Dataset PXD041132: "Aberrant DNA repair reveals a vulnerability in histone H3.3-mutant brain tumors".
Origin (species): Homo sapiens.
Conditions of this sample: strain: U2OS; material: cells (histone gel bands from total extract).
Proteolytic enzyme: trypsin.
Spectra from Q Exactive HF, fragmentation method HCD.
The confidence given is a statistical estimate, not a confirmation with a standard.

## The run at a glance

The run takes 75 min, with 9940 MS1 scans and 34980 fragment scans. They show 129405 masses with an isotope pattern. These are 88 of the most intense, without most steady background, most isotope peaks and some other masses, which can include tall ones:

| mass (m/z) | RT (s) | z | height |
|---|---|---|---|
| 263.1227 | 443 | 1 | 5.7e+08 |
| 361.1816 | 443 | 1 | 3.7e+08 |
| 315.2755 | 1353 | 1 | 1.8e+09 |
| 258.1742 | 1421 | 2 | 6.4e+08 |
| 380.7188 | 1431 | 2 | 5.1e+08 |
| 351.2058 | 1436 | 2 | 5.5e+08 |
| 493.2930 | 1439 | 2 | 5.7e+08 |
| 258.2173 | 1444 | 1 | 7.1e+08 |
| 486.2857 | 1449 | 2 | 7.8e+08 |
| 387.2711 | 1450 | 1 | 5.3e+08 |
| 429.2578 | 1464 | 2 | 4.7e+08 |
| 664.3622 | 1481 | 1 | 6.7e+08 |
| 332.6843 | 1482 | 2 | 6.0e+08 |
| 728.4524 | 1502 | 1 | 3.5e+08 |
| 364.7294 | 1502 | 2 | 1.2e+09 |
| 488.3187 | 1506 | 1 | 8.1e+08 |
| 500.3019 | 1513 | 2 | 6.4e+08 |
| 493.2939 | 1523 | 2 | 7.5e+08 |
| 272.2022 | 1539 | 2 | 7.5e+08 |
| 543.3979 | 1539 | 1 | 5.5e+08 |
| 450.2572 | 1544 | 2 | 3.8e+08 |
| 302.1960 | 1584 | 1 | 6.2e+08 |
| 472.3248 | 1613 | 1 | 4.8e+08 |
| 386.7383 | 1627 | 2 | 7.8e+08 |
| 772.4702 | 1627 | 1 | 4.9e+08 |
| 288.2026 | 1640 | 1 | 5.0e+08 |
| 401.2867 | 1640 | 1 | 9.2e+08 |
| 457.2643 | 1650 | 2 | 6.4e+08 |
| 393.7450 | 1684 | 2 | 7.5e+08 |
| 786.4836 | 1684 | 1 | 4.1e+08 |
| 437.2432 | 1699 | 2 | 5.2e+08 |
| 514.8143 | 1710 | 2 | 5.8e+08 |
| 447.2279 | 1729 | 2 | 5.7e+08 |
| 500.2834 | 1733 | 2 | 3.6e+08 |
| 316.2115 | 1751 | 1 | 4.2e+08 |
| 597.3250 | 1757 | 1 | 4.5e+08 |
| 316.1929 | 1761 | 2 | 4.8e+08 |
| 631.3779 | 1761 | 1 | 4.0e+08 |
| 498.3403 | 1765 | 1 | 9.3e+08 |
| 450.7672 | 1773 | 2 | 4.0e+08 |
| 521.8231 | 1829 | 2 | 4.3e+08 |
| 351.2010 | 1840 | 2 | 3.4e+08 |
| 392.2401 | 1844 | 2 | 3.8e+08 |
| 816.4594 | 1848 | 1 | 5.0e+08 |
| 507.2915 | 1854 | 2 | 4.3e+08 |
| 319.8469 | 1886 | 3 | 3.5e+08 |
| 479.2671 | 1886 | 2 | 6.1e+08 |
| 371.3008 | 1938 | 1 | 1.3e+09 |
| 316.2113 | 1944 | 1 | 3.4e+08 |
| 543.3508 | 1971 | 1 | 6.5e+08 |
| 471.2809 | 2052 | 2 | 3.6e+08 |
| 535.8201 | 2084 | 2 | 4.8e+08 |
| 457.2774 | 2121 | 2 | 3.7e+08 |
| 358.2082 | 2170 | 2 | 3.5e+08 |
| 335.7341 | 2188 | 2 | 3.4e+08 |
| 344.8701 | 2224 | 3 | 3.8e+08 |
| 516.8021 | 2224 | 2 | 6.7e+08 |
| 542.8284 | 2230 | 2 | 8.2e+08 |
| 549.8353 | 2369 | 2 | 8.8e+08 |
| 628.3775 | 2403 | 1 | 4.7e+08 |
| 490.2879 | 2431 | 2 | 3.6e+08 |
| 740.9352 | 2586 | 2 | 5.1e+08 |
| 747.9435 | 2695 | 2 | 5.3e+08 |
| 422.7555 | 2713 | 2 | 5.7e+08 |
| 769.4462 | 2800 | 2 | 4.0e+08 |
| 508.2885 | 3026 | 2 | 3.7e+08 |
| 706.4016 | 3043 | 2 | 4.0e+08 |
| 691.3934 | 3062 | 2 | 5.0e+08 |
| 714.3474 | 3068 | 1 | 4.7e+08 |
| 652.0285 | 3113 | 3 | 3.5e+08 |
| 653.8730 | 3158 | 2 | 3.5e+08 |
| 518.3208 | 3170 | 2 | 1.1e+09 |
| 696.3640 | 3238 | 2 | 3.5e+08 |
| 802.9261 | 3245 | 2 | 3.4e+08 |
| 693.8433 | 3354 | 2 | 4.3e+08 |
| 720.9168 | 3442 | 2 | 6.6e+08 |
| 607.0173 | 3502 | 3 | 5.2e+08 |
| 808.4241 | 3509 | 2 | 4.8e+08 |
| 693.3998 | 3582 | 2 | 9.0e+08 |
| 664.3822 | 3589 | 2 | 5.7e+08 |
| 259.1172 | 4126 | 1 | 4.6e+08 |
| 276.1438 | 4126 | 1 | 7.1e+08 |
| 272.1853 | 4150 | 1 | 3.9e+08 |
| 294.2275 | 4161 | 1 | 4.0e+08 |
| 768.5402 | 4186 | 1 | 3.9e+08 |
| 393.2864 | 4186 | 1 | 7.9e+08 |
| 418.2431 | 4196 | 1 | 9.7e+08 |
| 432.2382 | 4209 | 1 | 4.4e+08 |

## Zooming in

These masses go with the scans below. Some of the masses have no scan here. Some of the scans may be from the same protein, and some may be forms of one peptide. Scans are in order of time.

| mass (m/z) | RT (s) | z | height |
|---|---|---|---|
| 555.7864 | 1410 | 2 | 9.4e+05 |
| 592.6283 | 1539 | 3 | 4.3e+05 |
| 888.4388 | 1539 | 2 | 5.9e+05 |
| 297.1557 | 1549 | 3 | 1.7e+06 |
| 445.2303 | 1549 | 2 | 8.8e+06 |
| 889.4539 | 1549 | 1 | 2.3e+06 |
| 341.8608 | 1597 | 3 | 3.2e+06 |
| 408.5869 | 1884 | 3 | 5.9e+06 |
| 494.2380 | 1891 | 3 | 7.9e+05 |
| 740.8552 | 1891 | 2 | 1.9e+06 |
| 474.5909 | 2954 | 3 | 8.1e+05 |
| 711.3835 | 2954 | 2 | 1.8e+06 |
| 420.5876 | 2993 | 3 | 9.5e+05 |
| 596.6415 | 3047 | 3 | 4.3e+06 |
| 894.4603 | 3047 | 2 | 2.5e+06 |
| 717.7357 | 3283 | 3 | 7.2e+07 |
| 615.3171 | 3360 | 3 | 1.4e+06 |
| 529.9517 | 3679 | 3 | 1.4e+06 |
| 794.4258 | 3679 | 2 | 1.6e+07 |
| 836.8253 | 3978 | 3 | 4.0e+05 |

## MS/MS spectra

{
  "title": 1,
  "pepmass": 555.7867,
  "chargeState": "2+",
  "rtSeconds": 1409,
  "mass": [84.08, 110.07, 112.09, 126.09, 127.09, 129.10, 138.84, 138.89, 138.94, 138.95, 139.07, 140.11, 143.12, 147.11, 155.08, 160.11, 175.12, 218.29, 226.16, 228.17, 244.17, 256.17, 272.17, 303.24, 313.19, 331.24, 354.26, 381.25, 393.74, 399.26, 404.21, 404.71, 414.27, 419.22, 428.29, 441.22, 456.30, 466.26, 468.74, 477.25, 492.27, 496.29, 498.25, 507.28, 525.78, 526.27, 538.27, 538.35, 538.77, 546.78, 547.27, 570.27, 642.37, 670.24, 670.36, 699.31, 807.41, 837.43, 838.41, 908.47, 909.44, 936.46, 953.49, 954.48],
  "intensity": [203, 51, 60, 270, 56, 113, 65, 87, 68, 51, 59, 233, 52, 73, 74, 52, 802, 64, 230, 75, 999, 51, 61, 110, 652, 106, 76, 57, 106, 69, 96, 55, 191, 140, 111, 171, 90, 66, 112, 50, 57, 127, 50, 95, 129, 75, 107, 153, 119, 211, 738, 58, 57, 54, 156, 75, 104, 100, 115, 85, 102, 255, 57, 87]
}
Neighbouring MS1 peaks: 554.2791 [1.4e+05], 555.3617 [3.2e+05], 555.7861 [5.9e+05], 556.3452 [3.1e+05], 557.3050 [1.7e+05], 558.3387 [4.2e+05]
Peak labels:
- 175.12: y1
- 441.22: y3
- 570.27: y4
- 699.31: y5
- 256.17: b2
- 670.36: b5
- 807.41: b6
- 404.21: b6++
- 936.46: b7
- 468.74: b7++
- 909.44: y7-NH3
- 228.17: a2
- 908.47: a7
- 546.78: prec-H2O++
- 547.27: prec-NH3++
- 110.07: imm(H)
- 112.09: imm(R-NH3)
Candidate sequences:
1. K(prop)AREEHER [likely]
2. (prop)-KAREEHER [unlikely]
The site of the modification is ambiguous.
Source protein: Hsc70-interacting protein (ST13, P50502)

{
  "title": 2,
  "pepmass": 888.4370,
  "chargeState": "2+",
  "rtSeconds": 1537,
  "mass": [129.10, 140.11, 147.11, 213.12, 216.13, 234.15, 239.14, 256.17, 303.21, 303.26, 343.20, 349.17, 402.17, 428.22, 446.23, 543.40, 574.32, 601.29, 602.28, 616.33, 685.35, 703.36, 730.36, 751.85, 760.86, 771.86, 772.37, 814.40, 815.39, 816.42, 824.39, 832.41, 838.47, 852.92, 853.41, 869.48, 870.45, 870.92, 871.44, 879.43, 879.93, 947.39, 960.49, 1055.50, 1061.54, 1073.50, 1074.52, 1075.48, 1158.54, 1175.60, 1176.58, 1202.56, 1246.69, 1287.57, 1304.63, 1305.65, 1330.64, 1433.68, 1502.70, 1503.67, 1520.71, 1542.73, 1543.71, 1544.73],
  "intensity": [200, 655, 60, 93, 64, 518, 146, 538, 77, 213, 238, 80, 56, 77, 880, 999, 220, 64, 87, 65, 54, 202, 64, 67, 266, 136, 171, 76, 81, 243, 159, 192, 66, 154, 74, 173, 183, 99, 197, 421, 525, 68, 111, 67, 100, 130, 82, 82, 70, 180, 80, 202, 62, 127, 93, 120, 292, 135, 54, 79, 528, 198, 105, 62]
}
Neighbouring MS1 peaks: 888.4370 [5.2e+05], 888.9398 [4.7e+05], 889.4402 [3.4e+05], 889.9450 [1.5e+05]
Peak labels:
- 147.11: y1
- 234.15: y2
- 349.17: y3
- 446.23: y4
- 574.32: y5
- 703.36: y6
- 832.41: y7
- 960.49: y8
- 1061.54: y9
- 1175.60: y10
- 1304.63: y11
- 1433.68: y12
- 1520.71: y13
- 760.86: y13++
- 852.92: y14++
- 256.17: b2
- 343.20: b3
- 601.29: b5
- 1073.50: b9
- 1202.56: b10
- 1330.64: b11
- 1542.73: b13
- 771.86: b13++
- 815.39: b14++
- 129.10: y1-H2O
- 216.13: y2-H2O
- 428.22: y4-H2O
- 685.35: y6-H2O
- 814.40: y7-H2O
- 1158.54: y10-NH3
- 1502.70: y13-H2O
- 1503.67: y13-NH3
- 751.85: y13-H2O++
- 239.14: b2-NH3
- 1055.50: b9-H2O
- 879.43: prec-H2O++
- 879.93: prec-NH3++
- 772.37: b13++ isotope
Candidate sequences:
1. AK(prop)SEENTKEEKPDSK [probable]
Source protein: Hsc70-interacting protein (ST13, P50502) (or a close relative)

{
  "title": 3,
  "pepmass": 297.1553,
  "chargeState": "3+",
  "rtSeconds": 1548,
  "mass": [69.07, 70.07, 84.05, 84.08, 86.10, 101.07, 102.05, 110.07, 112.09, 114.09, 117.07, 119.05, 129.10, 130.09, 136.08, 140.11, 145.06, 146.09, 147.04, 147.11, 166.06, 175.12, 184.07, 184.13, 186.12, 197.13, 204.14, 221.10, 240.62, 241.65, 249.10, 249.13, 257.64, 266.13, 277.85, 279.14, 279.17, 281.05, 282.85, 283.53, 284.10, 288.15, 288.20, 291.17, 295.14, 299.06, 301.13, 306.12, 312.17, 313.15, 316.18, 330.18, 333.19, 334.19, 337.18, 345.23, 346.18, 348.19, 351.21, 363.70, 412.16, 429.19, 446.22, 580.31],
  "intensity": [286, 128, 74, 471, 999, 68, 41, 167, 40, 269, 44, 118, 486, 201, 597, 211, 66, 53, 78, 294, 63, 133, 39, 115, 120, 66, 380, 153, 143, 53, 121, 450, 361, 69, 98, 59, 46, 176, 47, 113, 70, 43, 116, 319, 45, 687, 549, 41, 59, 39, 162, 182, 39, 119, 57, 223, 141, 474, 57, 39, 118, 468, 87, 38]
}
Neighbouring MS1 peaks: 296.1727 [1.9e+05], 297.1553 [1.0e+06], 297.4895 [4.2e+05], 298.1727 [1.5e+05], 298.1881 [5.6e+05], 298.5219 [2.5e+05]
Peak labels:
- 147.11: y1
- 204.14: y2
- 291.17: y3
- 146.09: y3++
- 348.19: y4
- 363.70: y7++
- 301.13: b2
- 429.19: b3
- 129.10: y1-H2O
- 130.09: y1-NH3
- 186.12: y2-H2O
- 330.18: y4-H2O
- 412.16: b3-NH3
- 117.07: int GS-CO
- 145.06: int GS
- 266.13: int HQ
- 84.05: imm(Q-NH3)
- 84.08: imm(K-NH3)
- 86.10: imm(L/I)
- 101.07: imm(Q)
- 110.07: imm(H)
- 136.08: imm(Y)
Candidate sequences:
1. YHQIGSGK [confident]
Source protein: Heterogeneous nuclear ribonucleoprotein D-like (HNRNPDL, O14979)

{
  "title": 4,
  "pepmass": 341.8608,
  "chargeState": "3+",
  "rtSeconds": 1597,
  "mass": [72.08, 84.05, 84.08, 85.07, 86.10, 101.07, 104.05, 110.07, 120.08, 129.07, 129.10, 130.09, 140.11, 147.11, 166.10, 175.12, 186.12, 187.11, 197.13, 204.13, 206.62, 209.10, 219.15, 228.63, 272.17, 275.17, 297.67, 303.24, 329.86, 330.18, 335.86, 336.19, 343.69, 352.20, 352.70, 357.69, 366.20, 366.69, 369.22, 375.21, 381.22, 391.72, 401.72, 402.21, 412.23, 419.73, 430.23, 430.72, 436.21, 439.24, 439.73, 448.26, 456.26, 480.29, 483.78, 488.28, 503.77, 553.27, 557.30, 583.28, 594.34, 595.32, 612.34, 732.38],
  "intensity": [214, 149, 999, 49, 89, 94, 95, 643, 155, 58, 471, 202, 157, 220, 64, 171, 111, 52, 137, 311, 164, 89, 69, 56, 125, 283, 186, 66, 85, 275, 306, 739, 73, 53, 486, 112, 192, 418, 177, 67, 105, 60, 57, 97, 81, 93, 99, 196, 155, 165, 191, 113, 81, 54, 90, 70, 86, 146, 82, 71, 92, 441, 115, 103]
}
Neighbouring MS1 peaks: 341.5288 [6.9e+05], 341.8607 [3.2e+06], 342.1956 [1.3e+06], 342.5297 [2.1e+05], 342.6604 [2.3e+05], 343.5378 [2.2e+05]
Peak labels:
- 147.11: y1
- 204.13: y2
- 275.17: y3
- 412.23: y4
- 206.62: y4++
- 391.72: y7++
- 448.26: y8++
- 612.34: b5
- 375.21: b6++
- 439.24: b8++
- 129.10: y1-H2O
- 130.09: y1-NH3
- 186.12: y2-H2O
- 187.11: y2-NH3
- 381.22: b3-NH3
- 480.29: b4-NH3
- 594.34: b5-H2O
- 595.32: b5-NH3
- 297.67: b5-H2O++
- 732.38: b6-NH3
- 366.20: b6-H2O++
- 366.69: b6-NH3++
- 401.72: b7-H2O++
- 402.21: b7-NH3++
- 430.23: b8-H2O++
- 430.72: b8-NH3++
- 101.07: a1
- 335.86: prec-H2O+++
- 336.19: prec-NH3+++
- 129.07: int AG
- 209.10: int HA
- 72.08: imm(V)
- 84.05: imm(Q-NH3)
- 84.08: imm(K-NH3)
- 86.10: imm(L/I)
- 110.07: imm(H)
Candidate sequences:
1. QIRVDHAGK [confident]
Source protein: RNA-binding protein 3 (RBM3, P98179)

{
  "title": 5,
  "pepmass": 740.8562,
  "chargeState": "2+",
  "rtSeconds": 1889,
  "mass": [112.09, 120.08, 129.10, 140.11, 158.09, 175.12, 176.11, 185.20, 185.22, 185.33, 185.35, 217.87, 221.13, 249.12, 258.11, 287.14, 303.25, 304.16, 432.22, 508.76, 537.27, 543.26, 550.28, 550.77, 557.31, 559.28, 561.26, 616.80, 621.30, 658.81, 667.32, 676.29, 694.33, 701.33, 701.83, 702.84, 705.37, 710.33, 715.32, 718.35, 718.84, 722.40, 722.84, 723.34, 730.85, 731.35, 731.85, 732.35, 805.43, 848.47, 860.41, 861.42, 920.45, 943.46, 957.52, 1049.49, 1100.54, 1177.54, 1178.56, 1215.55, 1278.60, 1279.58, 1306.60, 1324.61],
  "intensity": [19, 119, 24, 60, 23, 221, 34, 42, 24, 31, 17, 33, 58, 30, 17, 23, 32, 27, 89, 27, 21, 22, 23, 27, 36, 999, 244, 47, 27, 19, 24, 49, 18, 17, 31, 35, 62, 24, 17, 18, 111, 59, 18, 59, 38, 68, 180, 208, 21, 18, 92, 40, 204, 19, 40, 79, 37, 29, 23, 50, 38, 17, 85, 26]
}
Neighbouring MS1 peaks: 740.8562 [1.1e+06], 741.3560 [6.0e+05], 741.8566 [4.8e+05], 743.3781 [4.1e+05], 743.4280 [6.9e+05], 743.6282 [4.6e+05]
Peak labels:
- 175.12: y1
- 304.16: y2
- 432.22: y3
- 561.26: y4
- 676.29: y5
- 860.41: y6
- 508.76: y7++
- 559.28: y8++
- 616.80: y9++
- 667.32: y10++
- 249.12: b2
- 621.30: b5
- 805.43: b6
- 920.45: b7
- 1049.49: b8
- 1177.54: b9
- 1306.60: b10
- 158.09: y1-NH3
- 287.14: y2-NH3
- 543.26: y4-H2O
- 1100.54: y8-NH3
- 550.28: y8-H2O++
- 550.77: y8-NH3++
- 1215.55: y9-NH3
- 658.81: y10-NH3++
- 221.13: a2
- 1278.60: a10
- 731.85: prec-H2O++
- 732.35: prec-NH3++
- 258.11: int EQ
- 557.31: int DTRK(prop)
- 112.09: imm(R-NH3)
- 120.08: imm(F)
Candidate sequences:
1. FTDTRK(prop)DEQER [probable]
Source protein: Elongation factor 2 (EEF2, P13639)

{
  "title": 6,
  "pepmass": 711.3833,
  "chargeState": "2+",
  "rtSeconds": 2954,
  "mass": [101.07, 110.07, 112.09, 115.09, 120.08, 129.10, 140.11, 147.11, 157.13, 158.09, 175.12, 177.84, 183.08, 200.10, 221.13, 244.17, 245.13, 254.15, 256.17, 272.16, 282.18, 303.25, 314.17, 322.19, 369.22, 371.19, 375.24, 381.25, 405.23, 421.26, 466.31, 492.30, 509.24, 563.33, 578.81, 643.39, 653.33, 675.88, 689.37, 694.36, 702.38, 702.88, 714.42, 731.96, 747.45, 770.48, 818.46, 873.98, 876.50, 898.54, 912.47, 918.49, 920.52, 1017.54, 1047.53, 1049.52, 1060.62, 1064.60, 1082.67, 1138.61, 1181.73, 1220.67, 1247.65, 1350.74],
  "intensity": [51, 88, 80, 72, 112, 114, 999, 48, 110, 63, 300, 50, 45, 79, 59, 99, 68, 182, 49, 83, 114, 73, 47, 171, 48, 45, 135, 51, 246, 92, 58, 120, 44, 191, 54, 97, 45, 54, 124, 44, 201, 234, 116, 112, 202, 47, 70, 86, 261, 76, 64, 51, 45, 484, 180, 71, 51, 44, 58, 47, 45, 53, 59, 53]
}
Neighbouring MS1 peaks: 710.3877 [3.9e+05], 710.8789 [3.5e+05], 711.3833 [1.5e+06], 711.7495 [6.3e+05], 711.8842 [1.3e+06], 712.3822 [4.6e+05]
Peak labels:
- 175.12: y1
- 375.24: y3
- 1017.54: y9
- 405.23: b3
- 918.49: b8
- 1047.53: b9
- 1247.65: b11
- 158.09: y1-NH3
- 245.13: y2-NH3
- 578.81: y10-NH3++
- 221.13: a2
- 702.38: prec-H2O++
- 314.17: int AEL
- 112.09: imm(R-NH3)
- 120.08: imm(F)
- 702.88: prec-H2O++ isotope
Candidate sequences:
1. FTRPLTMAELSR [probable]
Source protein: Protein KTI12 homolog (KTI12, Q96EK9)

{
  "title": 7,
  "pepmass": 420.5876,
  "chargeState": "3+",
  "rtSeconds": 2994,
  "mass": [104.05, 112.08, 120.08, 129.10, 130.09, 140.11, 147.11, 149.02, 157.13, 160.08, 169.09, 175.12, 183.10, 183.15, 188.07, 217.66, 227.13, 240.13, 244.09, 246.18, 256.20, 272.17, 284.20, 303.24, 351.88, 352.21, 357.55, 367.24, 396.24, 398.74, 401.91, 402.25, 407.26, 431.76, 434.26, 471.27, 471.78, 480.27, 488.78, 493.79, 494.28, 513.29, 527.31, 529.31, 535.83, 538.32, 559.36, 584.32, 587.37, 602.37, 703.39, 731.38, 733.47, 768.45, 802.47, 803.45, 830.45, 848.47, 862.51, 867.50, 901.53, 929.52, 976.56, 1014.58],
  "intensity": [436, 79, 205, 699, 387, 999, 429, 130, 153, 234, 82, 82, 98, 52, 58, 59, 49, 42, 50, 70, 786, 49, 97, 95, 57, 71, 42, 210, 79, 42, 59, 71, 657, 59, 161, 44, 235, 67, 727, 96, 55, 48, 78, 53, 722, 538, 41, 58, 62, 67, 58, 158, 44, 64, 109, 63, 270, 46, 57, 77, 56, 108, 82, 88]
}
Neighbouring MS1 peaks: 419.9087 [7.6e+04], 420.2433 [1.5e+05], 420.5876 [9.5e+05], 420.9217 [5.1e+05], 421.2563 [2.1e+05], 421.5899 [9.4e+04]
Peak labels:
- 147.11: y1
- 246.18: y2
- 733.47: y6
- 367.24: y6++
- 862.51: y7
- 431.76: y7++
- 976.56: y8
- 488.78: y8++
- 538.32: y9++
- 284.20: b2
- 398.74: b6++
- 867.50: b7
- 434.26: b7++
- 1014.58: b8
- 129.10: y1-H2O
- 130.09: y1-NH3
- 480.27: y8-NH3++
- 529.31: y9-H2O++
- 157.13: a1
- 256.20: a2
- 120.08: imm(F)
Candidate sequences:
1. K(prop)VNELRAFVK [likely]
2. (prop)-KVNELRAFVK [unlikely]
The site of the modification is ambiguous.
Source protein: Hsc70-interacting protein (ST13, P50502) (or a close relative)

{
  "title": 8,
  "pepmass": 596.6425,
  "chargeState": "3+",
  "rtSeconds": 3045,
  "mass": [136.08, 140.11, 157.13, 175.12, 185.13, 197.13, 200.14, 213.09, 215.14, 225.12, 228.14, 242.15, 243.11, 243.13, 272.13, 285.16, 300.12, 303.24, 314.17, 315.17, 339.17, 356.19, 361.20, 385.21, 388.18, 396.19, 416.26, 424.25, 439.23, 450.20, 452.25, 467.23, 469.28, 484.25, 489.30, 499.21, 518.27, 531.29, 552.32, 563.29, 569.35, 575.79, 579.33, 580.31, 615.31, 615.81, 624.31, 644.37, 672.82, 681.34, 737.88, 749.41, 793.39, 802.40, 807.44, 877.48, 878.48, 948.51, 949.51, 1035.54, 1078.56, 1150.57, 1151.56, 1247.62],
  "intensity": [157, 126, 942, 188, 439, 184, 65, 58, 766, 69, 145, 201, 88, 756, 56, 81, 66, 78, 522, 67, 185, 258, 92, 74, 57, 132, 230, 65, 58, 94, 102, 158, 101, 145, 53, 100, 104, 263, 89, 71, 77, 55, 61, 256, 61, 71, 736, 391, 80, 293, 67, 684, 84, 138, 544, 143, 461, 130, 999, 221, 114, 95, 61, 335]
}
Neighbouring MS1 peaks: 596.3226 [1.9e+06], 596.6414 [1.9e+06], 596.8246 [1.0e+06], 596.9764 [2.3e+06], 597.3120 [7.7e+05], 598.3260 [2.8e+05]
Peak labels:
- 175.12: y1
- 361.20: y2
- 489.30: y3
- 749.41: y5
- 877.48: y6
- 948.51: y7
- 1035.54: y8
- 518.27: y8++
- 1150.57: y9
- 575.79: y9++
- 1247.62: y10
- 624.31: y10++
- 681.34: y11++
- 737.88: y12++
- 802.40: y13++
- 185.13: b2
- 314.17: b3
- 615.31: y10-H2O++
- 672.82: y11-NH3++
- 793.39: y13-H2O++
- 157.13: a2
- 200.14: int IN-CO
- 213.09: int PD
- 215.14: int IE-CO
- 225.12: int IE-H2O
- 228.14: int IN
- 243.13: int IE
- 300.12: int PDS
- 499.21: int PDSAQ
- 136.08: imm(Y)
- 615.81: y10-H2O++ isotope
Candidate sequences:
1. AIEINPDSAQPYKWR [confident]
Source protein: Hsc70-interacting protein (ST13, P50502) (or a close relative)

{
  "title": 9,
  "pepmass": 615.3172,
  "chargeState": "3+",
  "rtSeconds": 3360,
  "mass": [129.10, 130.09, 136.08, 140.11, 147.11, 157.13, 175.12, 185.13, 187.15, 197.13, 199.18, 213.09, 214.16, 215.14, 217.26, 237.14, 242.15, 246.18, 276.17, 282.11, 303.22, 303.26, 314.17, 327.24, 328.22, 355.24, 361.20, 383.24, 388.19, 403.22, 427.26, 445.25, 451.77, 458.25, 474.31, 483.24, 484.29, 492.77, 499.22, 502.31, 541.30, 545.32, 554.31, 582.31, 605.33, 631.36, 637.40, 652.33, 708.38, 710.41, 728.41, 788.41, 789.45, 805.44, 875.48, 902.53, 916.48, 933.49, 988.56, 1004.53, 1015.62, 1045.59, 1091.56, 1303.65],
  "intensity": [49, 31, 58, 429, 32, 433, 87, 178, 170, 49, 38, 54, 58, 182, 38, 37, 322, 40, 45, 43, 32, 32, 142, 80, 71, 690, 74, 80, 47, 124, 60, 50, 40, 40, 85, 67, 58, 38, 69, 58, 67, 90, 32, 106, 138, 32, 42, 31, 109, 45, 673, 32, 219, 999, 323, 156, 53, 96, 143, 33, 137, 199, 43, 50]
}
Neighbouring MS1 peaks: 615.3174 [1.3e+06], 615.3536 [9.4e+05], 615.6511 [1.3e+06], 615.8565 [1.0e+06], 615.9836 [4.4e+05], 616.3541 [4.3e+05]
Relative to scan 8, the neutral mass is about 56.02 Da heavier. Recurring here: scan 8's b2, b3, y1 and y2. Shifted by that mass: scan 8's y3 to 545.32, y5 to 805.44, y6 to 933.49, y7 to 1004.53, y8 to 1091.56.
Peak labels:
- 175.12: y1
- 361.20: y2
- 545.32: y3
- 708.38: y4
- 805.44: y5
- 403.22: y5++
- 933.49: y6
- 1004.53: y7
- 1091.56: y8
- 1303.65: y10
- 652.33: y10++
- 185.13: b2
- 314.17: b3
- 427.26: b4
- 541.30: b5
- 788.41: y5-NH3
- 916.48: y6-NH3
- 157.13: a2
- 445.25: int PYK(prop)
- 499.22: int PDSAQ
- 136.08: imm(Y)
Candidate sequences:
1. AIEINPDSAQPYK(prop)WR [probable]
Source protein: Hsc70-interacting protein (ST13, P50502) (or a close relative)

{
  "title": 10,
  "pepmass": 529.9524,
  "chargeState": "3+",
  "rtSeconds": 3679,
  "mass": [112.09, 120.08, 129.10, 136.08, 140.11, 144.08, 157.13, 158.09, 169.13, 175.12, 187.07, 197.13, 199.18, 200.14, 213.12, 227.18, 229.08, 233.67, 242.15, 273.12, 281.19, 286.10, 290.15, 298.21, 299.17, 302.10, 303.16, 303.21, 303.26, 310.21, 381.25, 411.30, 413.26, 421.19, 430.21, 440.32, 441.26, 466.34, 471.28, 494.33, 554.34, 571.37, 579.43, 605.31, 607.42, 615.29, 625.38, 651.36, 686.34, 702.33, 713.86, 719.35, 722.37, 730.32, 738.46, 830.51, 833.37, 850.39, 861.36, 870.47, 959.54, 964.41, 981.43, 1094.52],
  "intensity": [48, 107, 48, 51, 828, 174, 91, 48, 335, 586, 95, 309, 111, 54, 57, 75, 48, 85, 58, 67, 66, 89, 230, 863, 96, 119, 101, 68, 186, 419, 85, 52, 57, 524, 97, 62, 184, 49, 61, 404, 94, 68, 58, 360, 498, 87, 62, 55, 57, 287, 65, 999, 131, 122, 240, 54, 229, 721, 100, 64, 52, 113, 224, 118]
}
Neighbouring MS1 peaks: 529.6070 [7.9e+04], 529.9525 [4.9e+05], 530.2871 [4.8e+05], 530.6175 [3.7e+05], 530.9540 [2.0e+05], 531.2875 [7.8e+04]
Peak labels:
- 175.12: y1
- 290.15: y2
- 421.19: y3
- 605.31: y4
- 303.16: y4++
- 719.35: y5
- 850.39: y6
- 981.43: y7
- 1094.52: y8
- 298.21: b2
- 494.33: b4
- 607.42: b5
- 738.46: b6
- 158.09: y1-NH3
- 273.12: y2-NH3
- 702.33: y5-NH3
- 833.37: y6-NH3
- 964.41: y7-NH3
- 281.19: b2-NH3
- 466.34: a4
- 579.43: a5
- 169.13: int PV-CO
- 197.13: int PV
- 299.17: int NK(prop)
- 310.21: int PVL
- 381.25: int K(prop)PV
- 430.21: int MNK(prop)
- 441.26: int PVLM
- 686.34: int PVLMMN
- 112.09: imm(R-NH3)
Candidate sequences:
1. IK(prop)PVLMMNK(prop)MDR [probable]
Source protein: Elongation factor 2 (EEF2, P13639)

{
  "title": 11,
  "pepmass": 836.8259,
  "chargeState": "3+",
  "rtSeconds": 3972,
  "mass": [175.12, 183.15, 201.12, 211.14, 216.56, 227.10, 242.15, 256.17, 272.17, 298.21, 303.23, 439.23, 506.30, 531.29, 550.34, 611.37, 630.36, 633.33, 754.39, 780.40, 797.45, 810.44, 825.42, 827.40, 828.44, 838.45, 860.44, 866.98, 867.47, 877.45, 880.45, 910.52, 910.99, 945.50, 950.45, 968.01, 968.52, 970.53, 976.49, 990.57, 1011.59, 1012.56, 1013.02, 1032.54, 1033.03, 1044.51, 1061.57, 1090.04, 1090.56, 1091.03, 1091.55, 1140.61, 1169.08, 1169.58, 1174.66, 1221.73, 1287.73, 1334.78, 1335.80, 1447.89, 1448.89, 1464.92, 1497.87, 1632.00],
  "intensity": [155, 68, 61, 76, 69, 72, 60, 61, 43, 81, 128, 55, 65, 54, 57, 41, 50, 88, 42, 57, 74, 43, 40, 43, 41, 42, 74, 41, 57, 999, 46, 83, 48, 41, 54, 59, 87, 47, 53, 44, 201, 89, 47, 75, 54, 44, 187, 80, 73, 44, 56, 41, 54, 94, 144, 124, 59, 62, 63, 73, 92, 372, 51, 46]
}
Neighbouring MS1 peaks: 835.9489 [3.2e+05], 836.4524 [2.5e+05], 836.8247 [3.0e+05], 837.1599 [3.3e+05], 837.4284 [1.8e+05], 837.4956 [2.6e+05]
Peak labels:
- 175.12: y1
- 633.33: y6
- 780.40: y7
- 877.45: y8
- 439.23: y8++
- 1061.57: y9
- 531.29: y9++
- 1174.66: y10
- 1287.73: y11
- 1497.87: y13
- 797.45: b6
- 910.52: b7
- 1011.59: b8
- 506.30: b8++
- 1221.73: b10
- 611.37: b10++
- 1334.78: b11
- 1447.89: b12
- 1632.00: b13
- 183.15: int PL-CO
- 201.12: int SI
- 211.14: int PL
- 298.21: int K(prop)L
- 1448.89: b12 isotope
Candidate sequences:
1. REVEVK(prop)LTPLILK(prop)PFGNSISR [probable]
Source protein: Delta(14)-sterol reductase LBR (LBR, Q14739)

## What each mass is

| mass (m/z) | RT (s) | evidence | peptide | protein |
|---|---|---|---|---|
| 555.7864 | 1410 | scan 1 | K(prop)AREEHER (site uncertain) | ST13 |
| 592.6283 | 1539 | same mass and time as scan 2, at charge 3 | AK(prop)SEENTKEEKPDSK | ST13 (or a close relative) |
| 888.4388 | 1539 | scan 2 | AK(prop)SEENTKEEKPDSK | ST13 (or a close relative) |
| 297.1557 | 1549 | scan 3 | YHQIGSGK | HNRNPDL |
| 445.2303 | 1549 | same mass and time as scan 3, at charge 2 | YHQIGSGK | HNRNPDL |
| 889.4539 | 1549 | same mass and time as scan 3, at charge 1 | YHQIGSGK | HNRNPDL |
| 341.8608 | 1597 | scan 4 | QIRVDHAGK | RBM3 |
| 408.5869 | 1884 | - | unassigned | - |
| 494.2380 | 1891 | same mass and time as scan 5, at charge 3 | FTDTRK(prop)DEQER | EEF2 |
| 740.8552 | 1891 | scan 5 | FTDTRK(prop)DEQER | EEF2 |
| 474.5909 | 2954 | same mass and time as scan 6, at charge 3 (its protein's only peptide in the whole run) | FTRPLTMAELSR | KTI12 (rests on one peptide) |
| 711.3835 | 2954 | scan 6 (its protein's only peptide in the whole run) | FTRPLTMAELSR | KTI12 (rests on one peptide) |
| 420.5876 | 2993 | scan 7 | K(prop)VNELRAFVK (site uncertain) | ST13 (or a close relative) |
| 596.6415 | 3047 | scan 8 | AIEINPDSAQPYKWR | ST13 (or a close relative) |
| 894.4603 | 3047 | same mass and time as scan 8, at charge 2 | AIEINPDSAQPYKWR | ST13 (or a close relative) |
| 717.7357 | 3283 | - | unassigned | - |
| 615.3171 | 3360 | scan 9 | AIEINPDSAQPYK(prop)WR | ST13 (or a close relative) |
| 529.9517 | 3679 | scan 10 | IK(prop)PVLMMNK(prop)MDR | EEF2 |
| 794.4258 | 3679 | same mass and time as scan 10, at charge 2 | IK(prop)PVLMMNK(prop)MDR | EEF2 |
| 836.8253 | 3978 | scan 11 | REVEVK(prop)LTPLILK(prop)PFGNSISR | LBR |

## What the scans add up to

- Scans 1, 2, 7, 8 and 9: 4 peptides of Hsc70-interacting protein (ST13, P50502). These scans cover residues 5-14, 49-63, 174-188 and 256-263 of its 369 residues. 3 of the peptides could also come from a close relative.
- Scans 5 and 10: 2 peptides of Elongation factor 2 (EEF2, P13639). These scans cover residues 56-66 and 151-162 of its 858 residues.